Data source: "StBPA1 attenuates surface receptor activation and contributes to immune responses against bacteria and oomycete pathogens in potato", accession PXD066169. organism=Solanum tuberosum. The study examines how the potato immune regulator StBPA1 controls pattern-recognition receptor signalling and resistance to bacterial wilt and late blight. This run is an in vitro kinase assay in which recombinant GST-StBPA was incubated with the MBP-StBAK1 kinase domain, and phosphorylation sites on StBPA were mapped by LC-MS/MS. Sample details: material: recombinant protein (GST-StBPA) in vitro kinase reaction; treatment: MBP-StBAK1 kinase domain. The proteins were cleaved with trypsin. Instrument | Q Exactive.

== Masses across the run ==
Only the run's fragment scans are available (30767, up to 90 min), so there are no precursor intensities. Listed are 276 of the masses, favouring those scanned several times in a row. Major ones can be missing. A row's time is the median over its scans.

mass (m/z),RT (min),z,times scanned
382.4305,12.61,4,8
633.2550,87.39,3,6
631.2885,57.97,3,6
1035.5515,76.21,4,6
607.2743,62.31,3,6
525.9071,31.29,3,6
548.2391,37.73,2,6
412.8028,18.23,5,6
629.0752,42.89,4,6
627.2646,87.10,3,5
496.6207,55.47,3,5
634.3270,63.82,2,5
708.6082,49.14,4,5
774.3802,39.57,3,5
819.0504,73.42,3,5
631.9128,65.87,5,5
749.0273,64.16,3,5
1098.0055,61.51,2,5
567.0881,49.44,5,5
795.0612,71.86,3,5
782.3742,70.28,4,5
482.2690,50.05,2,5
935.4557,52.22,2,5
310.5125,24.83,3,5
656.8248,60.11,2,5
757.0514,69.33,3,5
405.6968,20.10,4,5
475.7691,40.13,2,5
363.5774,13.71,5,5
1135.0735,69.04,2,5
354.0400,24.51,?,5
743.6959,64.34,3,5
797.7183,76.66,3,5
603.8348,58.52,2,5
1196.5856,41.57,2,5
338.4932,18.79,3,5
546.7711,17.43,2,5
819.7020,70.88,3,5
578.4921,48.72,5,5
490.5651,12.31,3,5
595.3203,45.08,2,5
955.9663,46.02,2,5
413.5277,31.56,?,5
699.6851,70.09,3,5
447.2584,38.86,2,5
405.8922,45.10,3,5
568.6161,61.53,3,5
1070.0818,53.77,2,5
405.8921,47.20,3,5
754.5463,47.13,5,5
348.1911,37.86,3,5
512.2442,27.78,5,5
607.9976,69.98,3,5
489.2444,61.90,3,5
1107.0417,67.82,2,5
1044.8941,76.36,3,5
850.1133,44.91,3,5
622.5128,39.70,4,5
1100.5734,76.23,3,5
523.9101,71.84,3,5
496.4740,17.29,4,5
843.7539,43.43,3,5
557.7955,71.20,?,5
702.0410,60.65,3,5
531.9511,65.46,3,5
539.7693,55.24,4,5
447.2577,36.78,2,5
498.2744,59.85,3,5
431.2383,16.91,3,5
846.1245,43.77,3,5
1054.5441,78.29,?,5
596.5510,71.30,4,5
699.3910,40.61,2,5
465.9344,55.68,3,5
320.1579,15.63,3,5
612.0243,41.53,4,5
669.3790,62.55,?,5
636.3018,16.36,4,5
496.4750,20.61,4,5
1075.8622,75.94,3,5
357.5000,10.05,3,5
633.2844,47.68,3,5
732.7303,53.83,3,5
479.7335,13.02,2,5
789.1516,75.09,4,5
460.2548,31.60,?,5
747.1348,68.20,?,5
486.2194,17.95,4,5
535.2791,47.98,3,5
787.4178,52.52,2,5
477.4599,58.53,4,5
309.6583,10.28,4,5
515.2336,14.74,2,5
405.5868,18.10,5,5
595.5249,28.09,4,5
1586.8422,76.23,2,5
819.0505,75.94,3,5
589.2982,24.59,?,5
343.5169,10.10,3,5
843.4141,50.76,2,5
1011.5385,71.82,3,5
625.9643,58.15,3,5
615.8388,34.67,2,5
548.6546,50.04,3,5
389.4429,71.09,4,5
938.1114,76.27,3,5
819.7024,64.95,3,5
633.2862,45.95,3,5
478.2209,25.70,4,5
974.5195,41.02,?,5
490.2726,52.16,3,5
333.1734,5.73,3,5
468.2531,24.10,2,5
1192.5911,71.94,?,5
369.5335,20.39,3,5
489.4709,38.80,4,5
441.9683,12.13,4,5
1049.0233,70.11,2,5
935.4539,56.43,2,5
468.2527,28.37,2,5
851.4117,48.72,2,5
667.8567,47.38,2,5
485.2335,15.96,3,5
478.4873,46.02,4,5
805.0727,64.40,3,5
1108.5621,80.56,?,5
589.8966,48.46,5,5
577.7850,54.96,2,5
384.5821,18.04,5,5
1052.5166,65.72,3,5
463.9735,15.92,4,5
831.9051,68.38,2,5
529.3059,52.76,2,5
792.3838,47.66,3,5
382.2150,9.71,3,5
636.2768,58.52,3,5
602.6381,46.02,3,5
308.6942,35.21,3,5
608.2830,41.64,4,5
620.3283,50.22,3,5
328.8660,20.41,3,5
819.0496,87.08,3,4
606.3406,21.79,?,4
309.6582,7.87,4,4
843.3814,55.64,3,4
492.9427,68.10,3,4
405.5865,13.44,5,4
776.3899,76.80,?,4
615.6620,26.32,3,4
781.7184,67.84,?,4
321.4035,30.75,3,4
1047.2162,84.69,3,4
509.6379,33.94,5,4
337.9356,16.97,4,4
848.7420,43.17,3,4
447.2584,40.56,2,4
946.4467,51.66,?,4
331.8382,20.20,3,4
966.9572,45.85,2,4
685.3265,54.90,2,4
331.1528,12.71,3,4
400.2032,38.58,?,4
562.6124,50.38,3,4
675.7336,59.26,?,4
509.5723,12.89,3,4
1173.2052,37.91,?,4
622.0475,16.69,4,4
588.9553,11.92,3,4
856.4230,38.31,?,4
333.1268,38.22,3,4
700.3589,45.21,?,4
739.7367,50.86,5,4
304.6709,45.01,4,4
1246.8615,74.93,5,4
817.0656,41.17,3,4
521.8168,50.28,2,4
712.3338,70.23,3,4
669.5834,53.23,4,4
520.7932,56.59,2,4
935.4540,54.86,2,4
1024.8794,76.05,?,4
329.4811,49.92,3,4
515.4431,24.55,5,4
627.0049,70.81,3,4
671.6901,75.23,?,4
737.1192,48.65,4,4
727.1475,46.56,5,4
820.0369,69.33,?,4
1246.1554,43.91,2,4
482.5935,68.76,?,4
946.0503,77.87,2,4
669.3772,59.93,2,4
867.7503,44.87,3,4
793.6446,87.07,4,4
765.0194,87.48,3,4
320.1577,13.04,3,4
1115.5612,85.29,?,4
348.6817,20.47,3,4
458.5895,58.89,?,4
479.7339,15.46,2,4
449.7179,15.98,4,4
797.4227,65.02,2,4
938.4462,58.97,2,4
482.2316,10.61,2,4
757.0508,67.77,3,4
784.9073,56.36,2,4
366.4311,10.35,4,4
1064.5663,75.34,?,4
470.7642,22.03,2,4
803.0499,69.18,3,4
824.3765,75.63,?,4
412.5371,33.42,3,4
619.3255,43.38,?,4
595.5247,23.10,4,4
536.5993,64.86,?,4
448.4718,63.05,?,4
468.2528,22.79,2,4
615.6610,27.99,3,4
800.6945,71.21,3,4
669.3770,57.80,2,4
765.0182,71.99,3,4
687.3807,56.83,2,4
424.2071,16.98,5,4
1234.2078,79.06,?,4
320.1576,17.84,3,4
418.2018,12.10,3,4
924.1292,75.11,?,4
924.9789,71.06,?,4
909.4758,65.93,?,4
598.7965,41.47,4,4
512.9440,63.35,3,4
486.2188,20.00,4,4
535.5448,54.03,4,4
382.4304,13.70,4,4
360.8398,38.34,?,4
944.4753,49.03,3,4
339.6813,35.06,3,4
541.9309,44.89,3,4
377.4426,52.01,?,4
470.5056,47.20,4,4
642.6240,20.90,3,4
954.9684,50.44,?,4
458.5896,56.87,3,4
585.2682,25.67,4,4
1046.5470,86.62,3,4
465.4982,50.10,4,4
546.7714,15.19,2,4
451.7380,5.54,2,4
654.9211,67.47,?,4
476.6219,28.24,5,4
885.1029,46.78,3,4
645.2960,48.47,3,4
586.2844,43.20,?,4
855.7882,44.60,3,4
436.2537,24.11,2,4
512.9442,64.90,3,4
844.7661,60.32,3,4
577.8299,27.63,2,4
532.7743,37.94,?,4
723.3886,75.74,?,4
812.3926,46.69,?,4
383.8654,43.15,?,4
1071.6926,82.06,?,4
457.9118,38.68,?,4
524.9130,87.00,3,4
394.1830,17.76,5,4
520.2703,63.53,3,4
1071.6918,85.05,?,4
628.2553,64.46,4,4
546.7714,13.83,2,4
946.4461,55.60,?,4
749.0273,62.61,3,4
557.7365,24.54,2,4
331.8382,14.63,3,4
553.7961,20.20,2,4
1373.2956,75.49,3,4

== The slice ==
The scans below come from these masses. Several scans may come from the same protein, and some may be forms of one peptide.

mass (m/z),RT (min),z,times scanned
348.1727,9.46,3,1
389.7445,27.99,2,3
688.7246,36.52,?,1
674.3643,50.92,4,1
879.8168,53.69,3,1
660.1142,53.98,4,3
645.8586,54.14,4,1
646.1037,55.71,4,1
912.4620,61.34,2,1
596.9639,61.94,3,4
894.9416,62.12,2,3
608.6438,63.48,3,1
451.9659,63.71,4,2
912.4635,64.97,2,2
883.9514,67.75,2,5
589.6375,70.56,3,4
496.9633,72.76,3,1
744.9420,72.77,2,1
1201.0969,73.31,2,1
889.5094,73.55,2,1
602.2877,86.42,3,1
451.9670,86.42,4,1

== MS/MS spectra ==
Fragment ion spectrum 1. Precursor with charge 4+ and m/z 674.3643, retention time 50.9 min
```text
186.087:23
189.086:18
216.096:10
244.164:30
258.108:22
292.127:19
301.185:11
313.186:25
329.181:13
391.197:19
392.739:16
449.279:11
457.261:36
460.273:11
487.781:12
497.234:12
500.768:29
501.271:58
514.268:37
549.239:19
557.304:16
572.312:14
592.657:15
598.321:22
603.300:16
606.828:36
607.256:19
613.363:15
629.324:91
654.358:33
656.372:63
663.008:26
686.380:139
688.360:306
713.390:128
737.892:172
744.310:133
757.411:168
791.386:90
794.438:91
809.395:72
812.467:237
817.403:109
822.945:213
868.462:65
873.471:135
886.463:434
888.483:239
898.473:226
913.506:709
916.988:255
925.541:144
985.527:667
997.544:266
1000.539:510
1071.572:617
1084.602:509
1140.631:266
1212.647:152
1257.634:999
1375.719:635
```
Possible peptides: {"GQPSKPFVGVLSAGINAASPNK(glut)ELAK": "very low"}
Peaks accounted for: 460.273 [y4]; 913.506 [y7 +PNK(glut)]; 457.261 [y7++]; 1000.539 [y8 +S]; 500.768 [y8++]; 1071.572 [y9 +A]; 186.087 [b2 +GQ]; 898.473 [b9]; 997.544 [b10 +V]; 654.358 [b14-H2O++]; 216.096 [internal SAG]; 313.186 [internal PSK]; 329.181 [internal LSAG]; 557.304 [internal PSKPF]; 656.372 [internal PSKPFV]

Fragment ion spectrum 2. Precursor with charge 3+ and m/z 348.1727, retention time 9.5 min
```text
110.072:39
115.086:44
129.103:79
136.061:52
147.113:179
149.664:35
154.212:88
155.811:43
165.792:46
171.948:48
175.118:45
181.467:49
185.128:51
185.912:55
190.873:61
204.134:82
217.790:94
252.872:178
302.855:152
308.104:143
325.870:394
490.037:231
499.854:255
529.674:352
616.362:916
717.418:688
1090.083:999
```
Possible peptides: none found

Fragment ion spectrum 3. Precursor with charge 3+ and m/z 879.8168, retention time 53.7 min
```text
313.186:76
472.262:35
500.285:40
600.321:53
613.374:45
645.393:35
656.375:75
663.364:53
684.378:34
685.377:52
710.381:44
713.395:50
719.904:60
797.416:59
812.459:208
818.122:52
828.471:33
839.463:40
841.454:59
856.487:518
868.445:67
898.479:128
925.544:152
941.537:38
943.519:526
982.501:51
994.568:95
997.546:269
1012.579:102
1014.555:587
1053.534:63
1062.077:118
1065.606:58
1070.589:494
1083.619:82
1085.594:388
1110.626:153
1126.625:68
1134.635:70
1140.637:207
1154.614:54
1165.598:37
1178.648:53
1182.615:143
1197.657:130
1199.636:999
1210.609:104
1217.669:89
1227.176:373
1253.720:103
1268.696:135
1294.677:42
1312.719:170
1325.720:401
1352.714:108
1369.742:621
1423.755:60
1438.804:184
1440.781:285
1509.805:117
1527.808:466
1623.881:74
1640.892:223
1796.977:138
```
Possible peptides: {"GQPSKPFVGVLSAGINAASPNK(cam)ELAK": "low", "GQPSKPFVGVLSAGINAASPNKE(cam)LAK": "very low", "GQPSKPFVGVLSAGINAASPNKELAK(cam)": "very low"}
Peaks accounted for, taking the likeliest candidate: 645.393 [y5]; 856.487 [y7 +PN]; 943.519 [y8 +S]; 472.262 [y8++]; 1014.555 [y9 +A]; 1085.594 [y10 +A]; 1199.636 [y11 +N]; 600.321 [y11++]; 1312.719 [y12 +I]; 1369.742 [y13 +G]; 685.377 [y13++]; 1440.781 [y14 +A]; 1527.808 [y15 +S]; 1640.892 [y16 +L]; 1796.977 [y18 +GV]; 1070.589 [y21++ +PFV]; 1134.635 [y22++ +K]; 818.122 [y24+++ +PS]; 841.454 [b8]; 898.479 [b9 +G]; 997.546 [b10 +V]; 1110.626 [b11 +L]; 1197.657 [b12 +S]; 1268.696 [b13 +A]; 1325.720 [b14 +G]; 663.364 [b14++]; 1438.804 [b15 +I]; 719.904 [b15++]; 1623.881 [b17 +NA]; 839.463 [y7-NH3]; 1182.615 [y11-NH3]; 1352.714 [y13-NH3]; 1423.755 [y14-NH3]; 1509.805 [y15-H2O]; 1062.077 [y21-NH3++]; 1217.669 [y24-H2O++]; 313.186 [internal PSK]; 500.285 [internal PFVGV]; 656.375 [internal PSKPFV]; 710.381 [internal PNK(cam)ELA]

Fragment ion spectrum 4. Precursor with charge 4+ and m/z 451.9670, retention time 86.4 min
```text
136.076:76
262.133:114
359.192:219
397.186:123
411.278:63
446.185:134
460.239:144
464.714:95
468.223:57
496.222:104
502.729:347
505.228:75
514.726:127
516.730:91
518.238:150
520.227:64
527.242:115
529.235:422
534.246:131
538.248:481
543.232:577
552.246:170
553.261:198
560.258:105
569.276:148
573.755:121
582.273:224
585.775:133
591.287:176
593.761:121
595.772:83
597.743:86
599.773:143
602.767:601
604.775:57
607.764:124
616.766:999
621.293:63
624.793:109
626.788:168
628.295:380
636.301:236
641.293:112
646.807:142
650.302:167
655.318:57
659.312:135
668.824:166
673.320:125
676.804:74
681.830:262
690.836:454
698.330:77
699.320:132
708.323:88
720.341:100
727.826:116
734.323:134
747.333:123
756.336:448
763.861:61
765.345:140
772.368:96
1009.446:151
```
Possible peptides: {"FGGYAQSGLLAEITPDK and a calcium ion in place of two protons (+37.947 Da), position not fixed by the fragments": "low"}
Peaks accounted for: 359.192 [y3 +PDK]; 460.239 [y4 +T]; 591.287 [y11++]; 655.318 [y12++ +Q]; 690.836 [y13++ +A]; 772.368 [y14++ +Y]; 496.222 [b5]; 646.807 [y12-NH3++]; 681.830 [y13-H2O++]; 763.861 [y14-NH3++]; 468.223 [a5]; 136.076 [Y immonium]

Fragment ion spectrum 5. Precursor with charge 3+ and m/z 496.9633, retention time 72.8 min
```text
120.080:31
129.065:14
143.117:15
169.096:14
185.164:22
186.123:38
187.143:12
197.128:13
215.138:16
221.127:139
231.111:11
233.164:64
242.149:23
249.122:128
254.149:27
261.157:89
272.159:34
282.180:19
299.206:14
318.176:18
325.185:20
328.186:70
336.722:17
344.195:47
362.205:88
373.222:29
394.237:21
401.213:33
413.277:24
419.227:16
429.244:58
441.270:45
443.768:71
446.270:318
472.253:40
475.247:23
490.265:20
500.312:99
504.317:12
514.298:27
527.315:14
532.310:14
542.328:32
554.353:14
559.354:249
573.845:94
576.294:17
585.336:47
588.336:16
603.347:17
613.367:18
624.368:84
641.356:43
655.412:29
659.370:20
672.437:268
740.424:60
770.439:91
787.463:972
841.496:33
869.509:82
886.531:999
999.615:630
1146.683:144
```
Possible peptides: {"AGLTFLVDLIKNK(cam)": "low", "AGLTFLVDLIK(cam)NK": "very low"}
Peaks accounted for, taking the likeliest candidate: 318.176 [y2 +NK(cam)]; 446.270 [y3 +K]; 559.354 [y4 +I]; 672.437 [y5 +L]; 336.722 [y5++]; 787.463 [y6 +D]; 394.237 [y6++]; 886.531 [y7 +V]; 443.768 [y7++]; 999.615 [y8 +L]; 500.312 [y8++]; 1146.683 [y9 +F]; 573.845 [y9++]; 624.368 [y10++ +T]; 129.065 [b2 +AG]; 242.149 [b3 +L]; 490.265 [b5 +TF]; 603.347 [b6 +L]; 186.123 [y1-H2O]; 429.244 [y3-NH3]; 542.328 [y4-NH3]; 655.412 [y5-NH3]; 770.439 [y6-NH3]; 869.509 [y7-NH3]; 325.185 [b4-H2O]; 472.253 [b5-H2O]; 585.336 [b6-H2O]; 187.143 [internal LT-CO]; 197.128 [internal LT-H2O]; 215.138 [internal LT]; 221.127 [internal TF-CO]; 231.111 [internal TF-H2O]; 233.164 [internal FL-CO]; 249.122 [internal TF]; 254.149 [internal GLT-H2O]; 261.157 [internal FL]; 272.159 [internal GLT]; 328.186 [internal LVD]; 344.195 [internal LTF-H2O]; 362.205 [internal LTF]; 419.227 [internal GLTF]; 441.270 [internal LVDL]; 120.080 [F immonium]

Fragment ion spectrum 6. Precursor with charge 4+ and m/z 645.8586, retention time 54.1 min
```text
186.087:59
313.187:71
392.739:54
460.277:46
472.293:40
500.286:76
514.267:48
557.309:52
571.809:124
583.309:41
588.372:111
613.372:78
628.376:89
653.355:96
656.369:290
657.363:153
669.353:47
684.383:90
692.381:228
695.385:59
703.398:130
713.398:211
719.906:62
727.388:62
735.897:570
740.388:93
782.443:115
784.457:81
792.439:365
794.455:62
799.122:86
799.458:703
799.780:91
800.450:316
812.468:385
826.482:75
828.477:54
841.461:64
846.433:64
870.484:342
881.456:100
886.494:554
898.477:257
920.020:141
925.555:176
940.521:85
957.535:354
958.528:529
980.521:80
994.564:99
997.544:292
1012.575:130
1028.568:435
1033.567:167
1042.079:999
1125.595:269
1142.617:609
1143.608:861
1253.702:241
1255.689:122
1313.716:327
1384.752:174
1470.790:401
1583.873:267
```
Possible peptides: {"GQPSKPFVGVLSAGINAASPNKELAK": "very high"}
Peaks accounted for: 460.277 [y4]; 588.372 [y5 +K]; 799.458 [y7 +PN]; 886.494 [y8 +S]; 957.535 [y9 +A]; 1028.568 [y10 +A]; 1142.617 [y11 +N]; 571.809 [y11++]; 1255.689 [y12 +I]; 692.381 [y14++ +AG]; 1470.790 [y15 +S]; 735.897 [y15++]; 1583.873 [y16 +L]; 792.439 [y16++]; 870.484 [y18++ +GV]; 920.020 [y19++ +V]; 1042.079 [y21++ +PF]; 799.122 [y24+++ +PSK]; 186.087 [b2 +GQ]; 841.461 [b8]; 898.477 [b9 +G]; 997.544 [b10 +V]; 719.906 [b15++]; 1125.595 [b23++]; 782.443 [y7-NH3]; 727.388 [y15-NH3++]; 1033.567 [y21-NH3++]; 881.456 [b9-NH3]; 980.521 [b10-NH3]; 313.187 [internal PSK]; 472.293 [internal KPFV]; 500.286 [internal PFVGV]; 557.309 [internal PSKPF]; 613.372 [internal PFVGVL]

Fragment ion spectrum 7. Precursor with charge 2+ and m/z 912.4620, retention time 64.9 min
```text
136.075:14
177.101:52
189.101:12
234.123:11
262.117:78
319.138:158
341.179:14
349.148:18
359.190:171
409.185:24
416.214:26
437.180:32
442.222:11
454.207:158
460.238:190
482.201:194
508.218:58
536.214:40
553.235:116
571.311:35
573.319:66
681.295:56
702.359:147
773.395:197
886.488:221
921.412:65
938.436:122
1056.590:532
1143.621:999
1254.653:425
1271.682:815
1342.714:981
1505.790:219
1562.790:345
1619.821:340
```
Possible peptides: {"(cam)-FGGYAQSGLLAEITPDK": "moderate"}
Peaks accounted for: 359.190 [y3 +PDK]; 460.238 [y4 +T]; 573.319 [y5 +I]; 702.359 [y6 +E]; 773.395 [y7 +A]; 886.488 [y8 +L]; 1056.590 [y10 +GL]; 1143.621 [y11 +S]; 1271.682 [y12 +Q]; 1342.714 [y13 +A]; 1505.790 [y14 +Y]; 1619.821 [y16 +GG]; 262.117 [b2 +(cam)-FG]; 319.138 [b3 +G]; 482.201 [b4 +Y]; 553.235 [b5 +A]; 681.295 [b6 +Q]; 938.436 [b9 +SGL]; 1562.790 [b15]; 341.179 [y3-H2O]; 442.222 [y4-H2O]; 1254.653 [y12-NH3]; 921.412 [b9-NH3]; 177.101 [a1]; 234.123 [a2]; 454.207 [a4]; 349.148 [internal GGYA]; 136.075 [Y immonium]

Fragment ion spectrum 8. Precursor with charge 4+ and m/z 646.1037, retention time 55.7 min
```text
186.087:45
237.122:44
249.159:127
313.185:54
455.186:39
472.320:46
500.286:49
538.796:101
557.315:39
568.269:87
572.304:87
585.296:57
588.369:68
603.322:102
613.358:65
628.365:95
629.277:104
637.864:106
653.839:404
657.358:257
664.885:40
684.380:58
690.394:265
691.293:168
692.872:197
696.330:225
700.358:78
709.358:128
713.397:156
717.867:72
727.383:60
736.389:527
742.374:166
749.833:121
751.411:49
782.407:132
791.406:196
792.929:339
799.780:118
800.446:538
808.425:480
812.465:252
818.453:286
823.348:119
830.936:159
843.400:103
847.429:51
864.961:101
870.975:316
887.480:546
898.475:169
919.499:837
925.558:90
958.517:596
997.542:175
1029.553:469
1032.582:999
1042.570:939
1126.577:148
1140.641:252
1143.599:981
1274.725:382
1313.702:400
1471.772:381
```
Compared with scan 6, this peptide measures about 0.98 Da heavier. The peaks in common include scan 6's b2, b9, b10 and y5. Shifted by that mass: that scan's y7 to 800.446, y8 to 887.480, y9 to 958.517, y10 to 1029.553, y11 to 1143.599.
Possible peptides: {"GQPSKPFVGVLSAGINAASPN(deam)KELAK": "high"}
Peaks accounted for: 588.369 [y5]; 800.446 [y7 +PN(deam)]; 887.480 [y8 +S]; 958.517 [y9 +A]; 1029.553 [y10 +A]; 1143.599 [y11 +N]; 572.304 [y11++]; 1313.702 [y13 +GI]; 657.358 [y13++]; 692.872 [y14++ +A]; 1471.772 [y15 +S]; 736.389 [y15++]; 792.929 [y16++ +L]; 870.975 [y18++ +GV]; 1042.570 [y21++ +PFV]; 186.087 [b2 +GQ]; 898.475 [b9]; 997.542 [b10 +V]; 1126.577 [y11-NH3]; 727.383 [y15-H2O++]; 313.185 [internal PSK]; 500.286 [internal PFVGV]

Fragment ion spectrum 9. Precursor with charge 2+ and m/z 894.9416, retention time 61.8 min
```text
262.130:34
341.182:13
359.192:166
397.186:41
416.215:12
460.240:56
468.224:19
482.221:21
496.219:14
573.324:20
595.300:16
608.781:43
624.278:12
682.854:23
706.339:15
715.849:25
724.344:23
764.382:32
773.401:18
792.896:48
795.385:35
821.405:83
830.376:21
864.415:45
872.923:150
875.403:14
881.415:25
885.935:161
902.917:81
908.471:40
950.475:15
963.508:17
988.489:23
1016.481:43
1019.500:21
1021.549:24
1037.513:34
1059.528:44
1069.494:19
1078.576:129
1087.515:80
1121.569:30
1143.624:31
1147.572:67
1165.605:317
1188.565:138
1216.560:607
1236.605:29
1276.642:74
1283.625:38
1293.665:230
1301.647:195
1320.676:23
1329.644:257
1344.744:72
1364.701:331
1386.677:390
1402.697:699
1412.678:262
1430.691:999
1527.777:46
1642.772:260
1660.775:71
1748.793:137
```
Possible peptides: {"FGGYAQSGLLAEITPDK, carrying a sodium ion in place of a proton (+21.982 Da) at an undetermined site": "high"}
Peaks accounted for: 359.192 [y3 +PDK]; 460.240 [y4 +T]; 573.324 [y5 +I]; 724.344 [y6 +E(na)]; 795.385 [y7 +A]; 908.471 [y8 +L]; 1021.549 [y9 +L]; 1078.576 [y10 +G]; 1165.605 [y11 +S]; 1293.665 [y12 +Q]; 1364.701 [y13 +A]; 682.854 [y13++]; 1527.777 [y14 +Y]; 764.382 [y14++]; 792.896 [y15++ +G]; 821.405 [y16++ +G]; 496.219 [b5]; 624.278 [b6 +Q]; 881.415 [b9 +SGL]; 1216.560 [b12 +LAE(na)]; 1329.644 [b13 +I]; 1430.691 [b14 +T]; 1642.772 [b16 +PD]; 341.182 [y3-H2O]; 706.339 [y6-H2O]; 1276.642 [y12-NH3]; 1412.678 [b14-H2O]; 468.224 [a5]; 1188.565 [a12]; 1301.647 [a13]; 1402.697 [a14]; 885.935 [precursor-H2O++]

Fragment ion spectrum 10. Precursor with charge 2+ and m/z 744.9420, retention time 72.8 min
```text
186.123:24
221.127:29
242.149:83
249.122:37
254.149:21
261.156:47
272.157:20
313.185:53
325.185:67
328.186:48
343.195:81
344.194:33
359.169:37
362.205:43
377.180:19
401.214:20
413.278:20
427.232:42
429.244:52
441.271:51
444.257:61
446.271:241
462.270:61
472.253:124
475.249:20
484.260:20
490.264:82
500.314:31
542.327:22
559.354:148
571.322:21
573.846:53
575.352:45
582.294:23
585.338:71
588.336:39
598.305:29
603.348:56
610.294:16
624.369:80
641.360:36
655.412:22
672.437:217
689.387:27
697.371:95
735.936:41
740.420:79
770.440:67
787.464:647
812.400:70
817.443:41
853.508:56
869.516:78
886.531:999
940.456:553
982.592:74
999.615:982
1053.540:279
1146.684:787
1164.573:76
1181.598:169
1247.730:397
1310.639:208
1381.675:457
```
Possible peptides: {"AGLTFLVDLIK(cam)NK": "high"}
Peaks accounted for: 261.156 [y2 +NK]; 446.271 [y3 +K(cam)]; 559.354 [y4 +I]; 672.437 [y5 +L]; 787.464 [y6 +D]; 886.531 [y7 +V]; 999.615 [y8 +L]; 500.314 [y8++]; 1146.684 [y9 +F]; 573.846 [y9++]; 1247.730 [y10 +T]; 624.369 [y10++]; 242.149 [b3 +AGL]; 343.195 [b4 +T]; 490.264 [b5 +F]; 603.348 [b6 +L]; 817.443 [b8 +VD]; 429.244 [y3-NH3]; 542.327 [y4-NH3]; 655.412 [y5-NH3]; 770.440 [y6-NH3]; 982.592 [y8-NH3]; 325.185 [b4-H2O]; 472.253 [b5-H2O]; 585.338 [b6-H2O]; 462.270 [a5]; 575.352 [a6]; 735.936 [precursor-H2O++]; 221.127 [internal TF-CO]; 249.122 [internal TF]; 254.149 [internal GLT-H2O]; 272.157 [internal GLT]; 328.186 [internal LVD]; 344.194 [internal LTF-H2O]; 362.205 [internal LTF]; 441.271 [internal LVDL]

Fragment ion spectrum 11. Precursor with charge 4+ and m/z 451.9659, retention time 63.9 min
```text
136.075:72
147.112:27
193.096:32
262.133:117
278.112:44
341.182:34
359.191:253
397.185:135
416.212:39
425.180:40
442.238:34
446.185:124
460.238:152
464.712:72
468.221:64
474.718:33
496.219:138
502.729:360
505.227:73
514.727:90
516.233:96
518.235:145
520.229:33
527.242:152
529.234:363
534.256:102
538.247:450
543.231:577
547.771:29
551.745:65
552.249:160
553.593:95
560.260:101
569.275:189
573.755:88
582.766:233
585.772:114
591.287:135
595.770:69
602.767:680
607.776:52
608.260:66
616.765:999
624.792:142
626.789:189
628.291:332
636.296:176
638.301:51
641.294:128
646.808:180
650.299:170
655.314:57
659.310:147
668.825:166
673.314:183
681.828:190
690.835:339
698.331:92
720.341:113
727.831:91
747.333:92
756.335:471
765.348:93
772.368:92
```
Relative to scan 9, the neutral mass is about 15.97 Da heavier. Shared peaks include that scan's b5, y3 and y4. Moved by the same mass, divided by the ion's charge: that scan's y13++ to 690.835, y14++ to 772.368.
Possible peptides: {"FGGYAQSGLLAEITPDK plus a calcium ion in place of two protons (+37.947 Da), site not determined": "high"}
Peaks accounted for: 147.112 [y1 +K]; 359.191 [y3 +PD]; 460.238 [y4 +T]; 547.771 [y10++]; 591.287 [y11++ +S]; 655.314 [y12++ +Q]; 690.835 [y13++ +A]; 772.368 [y14++ +Y]; 425.180 [b4]; 496.219 [b5 +A]; 341.182 [y3-H2O]; 646.808 [y12-NH3++]; 681.828 [y13-H2O++]; 397.185 [a4]; 468.221 [a5]; 136.075 [Y immonium]

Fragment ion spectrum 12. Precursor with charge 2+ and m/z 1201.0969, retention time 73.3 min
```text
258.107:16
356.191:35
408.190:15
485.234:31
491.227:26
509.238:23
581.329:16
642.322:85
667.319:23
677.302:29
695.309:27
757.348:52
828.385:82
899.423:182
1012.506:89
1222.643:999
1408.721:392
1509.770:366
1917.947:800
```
Possible peptides: {"NLQEPYFTWPLIAADGGYAFK": "very high"}
Peaks accounted for: 642.322 [y6]; 757.348 [y7 +D]; 828.385 [y8 +A]; 899.423 [y9 +A]; 1012.506 [y10 +I]; 1222.643 [y12 +PL]; 1408.721 [y13 +W]; 1509.770 [y14 +T]; 356.191 [b3 +NLQ]; 485.234 [b4 +E]; 258.107 [internal QE]; 408.190 [internal PYF]; 509.238 [internal PYFT]; 581.329 [internal PLIAAD]

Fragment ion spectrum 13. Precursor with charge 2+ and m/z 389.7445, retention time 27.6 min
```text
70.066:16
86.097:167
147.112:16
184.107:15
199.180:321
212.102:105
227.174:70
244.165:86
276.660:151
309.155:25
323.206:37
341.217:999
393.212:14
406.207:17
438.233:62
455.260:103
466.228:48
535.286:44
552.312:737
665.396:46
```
Possible peptides: {"LLPNPPK": "very high"}
Peaks accounted for: 147.112 [y1 +K]; 244.165 [y2 +P]; 341.217 [y3 +P]; 455.260 [y4 +N]; 552.312 [y5 +P]; 276.660 [y5++]; 665.396 [y6 +L]; 227.174 [b2 +LL]; 323.206 [y3-H2O]; 438.233 [y4-NH3]; 535.286 [y5-NH3]; 199.180 [a2]; 184.107 [internal PN-CO]; 212.102 [internal PN]; 309.155 [internal PNP]; 406.207 [internal PNPP]; 70.066 [P immonium]; 86.097 [L/I immonium]

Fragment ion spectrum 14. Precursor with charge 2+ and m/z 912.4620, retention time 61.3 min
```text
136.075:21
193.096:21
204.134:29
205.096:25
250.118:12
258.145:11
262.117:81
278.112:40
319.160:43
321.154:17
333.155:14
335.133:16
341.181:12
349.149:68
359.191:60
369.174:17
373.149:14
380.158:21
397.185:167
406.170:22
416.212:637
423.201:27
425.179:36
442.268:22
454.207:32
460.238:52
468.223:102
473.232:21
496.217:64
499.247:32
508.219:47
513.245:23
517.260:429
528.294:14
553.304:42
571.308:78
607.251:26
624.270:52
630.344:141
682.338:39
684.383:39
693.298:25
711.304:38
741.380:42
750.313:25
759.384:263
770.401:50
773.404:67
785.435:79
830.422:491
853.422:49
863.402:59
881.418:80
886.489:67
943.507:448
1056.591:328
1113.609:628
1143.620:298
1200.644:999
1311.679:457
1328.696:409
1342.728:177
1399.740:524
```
Possible peptides: {"FGGYAQSGLLAEITPDK(cam)": "low", "FGGYAQSGLLAEITPD(cam)K": "very low"}
Peaks accounted for, taking the likeliest candidate: 204.134 [y1 +K(cam)]; 319.160 [y2 +D]; 416.212 [y3 +P]; 517.260 [y4 +T]; 630.344 [y5 +I]; 759.384 [y6 +E]; 830.422 [y7 +A]; 943.507 [y8 +L]; 1056.591 [y9 +L]; 1113.609 [y10 +G]; 1200.644 [y11 +S]; 1328.696 [y12 +Q]; 1399.740 [y13 +A]; 205.096 [b2 +FG]; 262.117 [b3 +G]; 425.179 [b4 +Y]; 496.217 [b5 +A]; 624.270 [b6 +Q]; 711.304 [b7 +S]; 881.418 [b9 +GL]; 499.247 [y4-H2O]; 741.380 [y6-H2O]; 1311.679 [y12-NH3]; 607.251 [b6-NH3]; 693.298 [b7-H2O]; 750.313 [b8-H2O]; 863.402 [b9-H2O]; 397.185 [a4]; 468.223 [a5]; 853.422 [a9]; 258.145 [internal SGL]; 278.112 [internal GGY]; 349.149 [internal GGYA]; 136.075 [Y immonium]

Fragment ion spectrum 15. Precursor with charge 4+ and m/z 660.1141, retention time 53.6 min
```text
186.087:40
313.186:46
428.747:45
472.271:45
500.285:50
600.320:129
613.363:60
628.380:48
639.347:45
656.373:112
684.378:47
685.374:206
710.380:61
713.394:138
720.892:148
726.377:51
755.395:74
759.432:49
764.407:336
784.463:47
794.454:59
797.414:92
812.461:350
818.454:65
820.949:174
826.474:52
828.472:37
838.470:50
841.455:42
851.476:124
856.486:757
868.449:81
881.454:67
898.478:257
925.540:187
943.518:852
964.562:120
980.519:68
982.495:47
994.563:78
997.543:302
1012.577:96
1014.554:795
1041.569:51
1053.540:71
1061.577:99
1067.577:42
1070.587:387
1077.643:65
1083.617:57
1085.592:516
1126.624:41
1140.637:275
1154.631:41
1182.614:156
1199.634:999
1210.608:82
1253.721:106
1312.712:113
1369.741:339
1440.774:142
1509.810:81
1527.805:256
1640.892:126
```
Against scan 6, the neutral mass is about 57.02 Da heavier. Recurring here: scan 6's b2, b8, b9 and b10. Moved by the same mass: that scan's y7 to 856.486, y8 to 943.518, y9 to 1014.554, y10 to 1085.592, y11 to 1199.634.
Possible peptides: {"GQPSKPFVGVLSAGINAASPNK(cam)ELAK": "low", "GQPSKPFVGVLSAGINAASPNKE(cam)LAK": "very low", "GQPSKPFVGVLSAGINAASPNKELAK(cam)": "very low"}
Peaks accounted for, taking the likeliest candidate: 759.432 [y6]; 856.486 [y7 +P]; 428.747 [y7++]; 943.518 [y8 +S]; 1014.554 [y9 +A]; 1085.592 [y10 +A]; 1199.634 [y11 +N]; 600.320 [y11++]; 1312.712 [y12 +I]; 1369.741 [y13 +G]; 685.374 [y13++]; 1440.774 [y14 +A]; 720.892 [y14++]; 1527.805 [y15 +S]; 764.407 [y15++]; 1640.892 [y16 +L]; 820.949 [y16++]; 1070.587 [y21++]; 186.087 [b2 +GQ]; 841.455 [b8]; 898.478 [b9 +G]; 997.543 [b10 +V]; 838.470 [y7-H2O]; 1067.577 [y10-H2O]; 1182.614 [y11-NH3]; 1509.810 [y15-H2O]; 755.395 [y15-H2O++]; 1061.577 [y21-H2O++]; 881.454 [b9-NH3]; 980.519 [b10-NH3]; 313.186 [internal PSK]; 500.285 [internal PFVGV]; 639.347 [internal PNK(cam)EL]; 656.373 [internal PSKPFV]; 710.380 [internal PNK(cam)ELA]

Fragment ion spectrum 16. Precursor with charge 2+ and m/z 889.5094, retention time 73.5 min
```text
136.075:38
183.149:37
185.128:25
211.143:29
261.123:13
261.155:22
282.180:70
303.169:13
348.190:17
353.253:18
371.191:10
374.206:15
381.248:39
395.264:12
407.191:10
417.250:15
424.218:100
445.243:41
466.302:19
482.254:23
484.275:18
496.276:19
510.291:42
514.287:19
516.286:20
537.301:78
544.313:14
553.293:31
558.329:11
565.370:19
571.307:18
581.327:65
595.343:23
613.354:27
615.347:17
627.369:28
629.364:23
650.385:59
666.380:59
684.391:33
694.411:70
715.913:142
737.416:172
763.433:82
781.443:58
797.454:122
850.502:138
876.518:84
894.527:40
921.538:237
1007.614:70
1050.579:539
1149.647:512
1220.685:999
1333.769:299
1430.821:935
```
Possible peptides: {"IAYPIAVEALSLIYNK": "very high"}
Peaks accounted for: 261.155 [y2 +NK]; 424.218 [y3 +Y]; 537.301 [y4 +I]; 650.385 [y5 +L]; 737.416 [y6 +S]; 850.502 [y7 +L]; 921.538 [y8 +A]; 1050.579 [y9 +E]; 1149.647 [y10 +V]; 1220.685 [y11 +A]; 1333.769 [y12 +I]; 1430.821 [y13 +P]; 715.913 [y13++]; 185.128 [b2 +IA]; 348.190 [b3 +Y]; 445.243 [b4 +P]; 558.329 [b5 +I]; 629.364 [b6 +A]; 407.191 [y3-NH3]; 417.250 [a4]; 183.149 [internal PI-CO]; 211.143 [internal PI]; 261.123 [internal YP]; 282.180 [internal PIA]; 371.191 [internal AVEA]; 374.206 [internal YPI]; 381.248 [internal PIAV]; 510.291 [internal PIAVE]; 581.327 [internal PIAVEA]; 136.075 [Y immonium]

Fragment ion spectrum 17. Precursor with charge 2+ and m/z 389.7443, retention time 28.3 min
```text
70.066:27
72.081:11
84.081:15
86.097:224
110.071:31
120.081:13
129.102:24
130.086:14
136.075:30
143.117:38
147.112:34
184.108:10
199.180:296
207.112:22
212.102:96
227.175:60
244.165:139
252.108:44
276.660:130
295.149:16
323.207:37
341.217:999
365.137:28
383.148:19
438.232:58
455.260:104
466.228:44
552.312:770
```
Same precursor as scan 13. Recurring here: scan 13's b2, y1, y2, y3, y4, y5 and y5++.
Possible peptides: {"LLPNPPK": "very high"}
Peaks accounted for: 147.112 [y1 +K]; 244.165 [y2 +P]; 341.217 [y3 +P]; 455.260 [y4 +N]; 552.312 [y5 +P]; 276.660 [y5++]; 227.175 [b2 +LL]; 129.102 [y1-H2O]; 130.086 [y1-NH3]; 323.207 [y3-H2O]; 438.232 [y4-NH3]; 199.180 [a2]; 184.108 [internal PN-CO]; 212.102 [internal PN]; 70.066 [P immonium]; 84.081 [K-NH3 immonium]; 86.097 [L/I immonium]

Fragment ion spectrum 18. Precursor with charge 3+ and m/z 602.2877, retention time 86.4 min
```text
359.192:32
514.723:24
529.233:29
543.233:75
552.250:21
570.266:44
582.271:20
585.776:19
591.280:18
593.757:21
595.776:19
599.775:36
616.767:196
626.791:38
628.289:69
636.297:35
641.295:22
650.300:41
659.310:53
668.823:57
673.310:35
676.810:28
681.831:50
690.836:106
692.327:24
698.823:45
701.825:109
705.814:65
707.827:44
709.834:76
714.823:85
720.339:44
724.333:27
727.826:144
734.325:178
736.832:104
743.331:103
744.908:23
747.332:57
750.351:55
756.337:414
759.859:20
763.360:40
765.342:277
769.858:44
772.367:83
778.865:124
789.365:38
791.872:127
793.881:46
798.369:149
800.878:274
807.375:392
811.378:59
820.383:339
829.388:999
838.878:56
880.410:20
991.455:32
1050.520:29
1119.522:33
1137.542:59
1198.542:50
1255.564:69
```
Possible peptides: unassigned

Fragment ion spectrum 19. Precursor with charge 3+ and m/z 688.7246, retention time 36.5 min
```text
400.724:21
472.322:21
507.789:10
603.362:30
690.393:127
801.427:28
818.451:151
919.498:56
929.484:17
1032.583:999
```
Possible peptides: {"MSLTLKSSLATLELLMQGK": "low"}
Source protein: Uncharacterized protein (KY290_008672, A0ABQ7W932), if the peptide is right
Peaks accounted for: 818.451 [y7]; 1032.583 [b10]; 801.427 [y7-NH3]; 400.724 [y7-H2O++]; 507.789 [b10-H2O++]

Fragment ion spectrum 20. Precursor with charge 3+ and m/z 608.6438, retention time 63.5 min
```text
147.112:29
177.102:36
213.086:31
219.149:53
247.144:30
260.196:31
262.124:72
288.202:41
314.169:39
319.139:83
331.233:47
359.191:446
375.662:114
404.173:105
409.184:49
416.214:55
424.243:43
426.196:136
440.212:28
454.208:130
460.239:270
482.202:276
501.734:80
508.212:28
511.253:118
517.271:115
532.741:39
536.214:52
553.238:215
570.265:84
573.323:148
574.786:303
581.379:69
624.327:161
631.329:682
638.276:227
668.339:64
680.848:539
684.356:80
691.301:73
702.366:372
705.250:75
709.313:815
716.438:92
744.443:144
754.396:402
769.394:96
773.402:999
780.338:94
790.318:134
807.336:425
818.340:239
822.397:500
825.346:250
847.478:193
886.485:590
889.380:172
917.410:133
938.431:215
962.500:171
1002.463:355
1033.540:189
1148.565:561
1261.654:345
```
Compared with scan 11, the neutral mass is about 19.08 Da heavier. The peaks in common include scan 11's y1, y3 and y4.
Possible peptides: {"(cam)-FGGYAQSGLLAEITPDK": "moderate"}
Peaks accounted for: 147.112 [y1 +K]; 359.191 [y3 +PD]; 460.239 [y4 +T]; 573.323 [y5 +I]; 702.366 [y6 +E]; 773.402 [y7 +A]; 886.485 [y8 +L]; 319.139 [b3 +(cam)-FGG]; 482.202 [b4 +Y]; 553.238 [b5 +A]; 825.346 [b8 +QSG]; 938.431 [b9 +L]; 684.356 [y6-H2O]; 807.336 [b8-H2O]; 177.102 [a1]; 454.208 [a4]; 314.169 [internal LAE]

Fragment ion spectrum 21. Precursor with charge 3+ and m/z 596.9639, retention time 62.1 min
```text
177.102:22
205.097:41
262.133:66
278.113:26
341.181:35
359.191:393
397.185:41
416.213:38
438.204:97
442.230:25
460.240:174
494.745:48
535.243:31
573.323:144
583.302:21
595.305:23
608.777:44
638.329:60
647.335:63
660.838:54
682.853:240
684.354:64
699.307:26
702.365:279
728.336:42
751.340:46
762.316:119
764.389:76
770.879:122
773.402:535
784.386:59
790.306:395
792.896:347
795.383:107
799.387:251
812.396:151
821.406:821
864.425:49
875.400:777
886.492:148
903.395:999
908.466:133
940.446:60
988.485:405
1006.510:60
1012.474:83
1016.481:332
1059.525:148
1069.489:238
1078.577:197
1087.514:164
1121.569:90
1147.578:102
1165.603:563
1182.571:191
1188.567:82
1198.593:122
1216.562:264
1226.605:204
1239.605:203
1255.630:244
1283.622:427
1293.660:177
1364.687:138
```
The same neutral mass and time as scan 9, whose y10, y11, y12, y13, y13++, y14++, y15++ and y16++ recur. So it is probably the same peptide, though this scan can't settle it alone.
Possible peptides: none found

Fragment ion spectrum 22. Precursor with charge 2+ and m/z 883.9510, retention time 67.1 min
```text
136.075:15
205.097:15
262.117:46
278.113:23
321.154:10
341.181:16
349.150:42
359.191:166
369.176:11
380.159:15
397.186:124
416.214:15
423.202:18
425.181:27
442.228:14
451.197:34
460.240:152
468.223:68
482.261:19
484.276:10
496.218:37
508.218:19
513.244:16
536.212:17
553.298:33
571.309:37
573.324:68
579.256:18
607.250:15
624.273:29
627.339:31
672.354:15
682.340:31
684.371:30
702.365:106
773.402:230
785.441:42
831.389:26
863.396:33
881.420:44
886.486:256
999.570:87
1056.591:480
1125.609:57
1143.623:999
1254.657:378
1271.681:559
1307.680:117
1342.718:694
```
Compared with scan 9, this peptide measures about 21.98 Da lighter. The peaks in common include that scan's b5, b6, b9, y3, y4 and y5. Shifted by that mass: that scan's y6 to 702.365, y7 to 773.402, y8 to 886.486, y9 to 999.570, y10 to 1056.591.
Possible peptides: {"FGGYAQSGLLAEITPDK": "very high"}
Peaks accounted for: 359.191 [y3 +PDK]; 460.240 [y4 +T]; 573.324 [y5 +I]; 702.365 [y6 +E]; 773.402 [y7 +A]; 886.486 [y8 +L]; 999.570 [y9 +L]; 1056.591 [y10 +G]; 1143.623 [y11 +S]; 1271.681 [y12 +Q]; 1342.718 [y13 +A]; 205.097 [b2 +FG]; 262.117 [b3 +G]; 425.181 [b4 +Y]; 496.218 [b5 +A]; 624.273 [b6 +Q]; 881.420 [b9 +SGL]; 341.181 [y3-H2O]; 442.228 [y4-H2O]; 1125.609 [y11-H2O]; 1254.657 [y12-NH3]; 627.339 [y12-H2O++]; 607.250 [b6-NH3]; 863.396 [b9-H2O]; 397.186 [a4]; 468.223 [a5]; 278.113 [internal GGY]; 349.150 [internal GGYA]; 136.075 [Y immonium]

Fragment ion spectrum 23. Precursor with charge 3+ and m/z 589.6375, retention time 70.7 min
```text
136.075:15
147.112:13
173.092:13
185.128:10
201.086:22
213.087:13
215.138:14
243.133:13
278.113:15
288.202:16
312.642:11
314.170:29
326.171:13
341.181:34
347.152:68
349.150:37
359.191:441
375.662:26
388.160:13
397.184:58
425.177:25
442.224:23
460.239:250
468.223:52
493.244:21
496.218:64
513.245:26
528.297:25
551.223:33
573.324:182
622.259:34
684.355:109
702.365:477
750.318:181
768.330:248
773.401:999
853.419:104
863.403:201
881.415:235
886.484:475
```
The same neutral mass as scan 22, at another charge, but 4 min later. The peaks in common include that scan's b5, b9, y3, y4, y5, y6, y7 and y8.
Possible peptides: {"FGGYAQSGLLAEITPDK": "very high"}
Peaks accounted for: 147.112 [y1 +K]; 359.191 [y3 +PD]; 460.239 [y4 +T]; 573.324 [y5 +I]; 702.365 [y6 +E]; 773.401 [y7 +A]; 886.484 [y8 +L]; 425.177 [b4]; 496.218 [b5 +A]; 768.330 [b8 +QSG]; 881.415 [b9 +L]; 341.181 [y3-H2O]; 442.224 [y4-H2O]; 684.355 [y6-H2O]; 750.318 [b8-H2O]; 863.403 [b9-H2O]; 397.184 [a4]; 468.223 [a5]; 853.419 [a9]; 173.092 [internal AE-CO]; 185.128 [internal LA]; 201.086 [internal AE]; 213.087 [internal PD]; 215.138 [internal IT]; 243.133 [internal EI]; 278.113 [internal GGY]; 314.170 [internal LAE]; 349.150 [internal GGYA]; 136.075 [Y immonium]

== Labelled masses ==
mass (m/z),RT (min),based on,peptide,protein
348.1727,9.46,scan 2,unknown,-
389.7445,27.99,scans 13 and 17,LLPNPPK,-
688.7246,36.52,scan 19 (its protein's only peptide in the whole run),MSLTLKSSLATLELLMQGK (uncertain),"Uncharacterized protein (A0ABQ7W932), if the peptide is right (rests on one peptide)"
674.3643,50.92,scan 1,GQPSKPFVGVLSAGINAASPNK(glut)ELAK (only a guess),-
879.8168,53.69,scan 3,GQPSKPFVGVLSAGINAASPNK(cam)ELAK (uncertain),-
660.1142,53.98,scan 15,GQPSKPFVGVLSAGINAASPNK(cam)ELAK (uncertain),-
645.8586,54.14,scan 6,GQPSKPFVGVLSAGINAASPNKELAK,-
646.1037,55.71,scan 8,GQPSKPFVGVLSAGINAASPN(deam)KELAK,-
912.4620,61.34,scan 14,FGGYAQSGLLAEITPDK(cam) (only a guess),-
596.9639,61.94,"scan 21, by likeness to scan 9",FGGYAQSGLLAEITPDK with a sodium ion in place of a proton (+21.982 Da); the site is not settled,-
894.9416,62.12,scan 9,FGGYAQSGLLAEITPDK + a sodium ion in place of a proton (+21.982 Da) (site open),-
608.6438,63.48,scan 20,(cam)-FGGYAQSGLLAEITPDK (uncertain),-
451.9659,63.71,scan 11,FGGYAQSGLLAEITPDK + a calcium ion in place of two protons (+37.947 Da) (site open),-
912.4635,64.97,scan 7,(cam)-FGGYAQSGLLAEITPDK (uncertain),-
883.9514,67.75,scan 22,FGGYAQSGLLAEITPDK,-
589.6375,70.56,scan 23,FGGYAQSGLLAEITPDK,-
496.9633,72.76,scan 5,AGLTFLVDLIKNK(cam) (uncertain),-
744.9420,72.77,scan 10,AGLTFLVDLIK(cam)NK,-
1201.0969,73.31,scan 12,NLQEPYFTWPLIAADGGYAFK,-
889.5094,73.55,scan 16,IAYPIAVEALSLIYNK,-
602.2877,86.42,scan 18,unknown,-
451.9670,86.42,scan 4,FGGYAQSGLLAEITPDK with a calcium ion in place of two protons (+37.947 Da) (unlocalised) (only a guess),-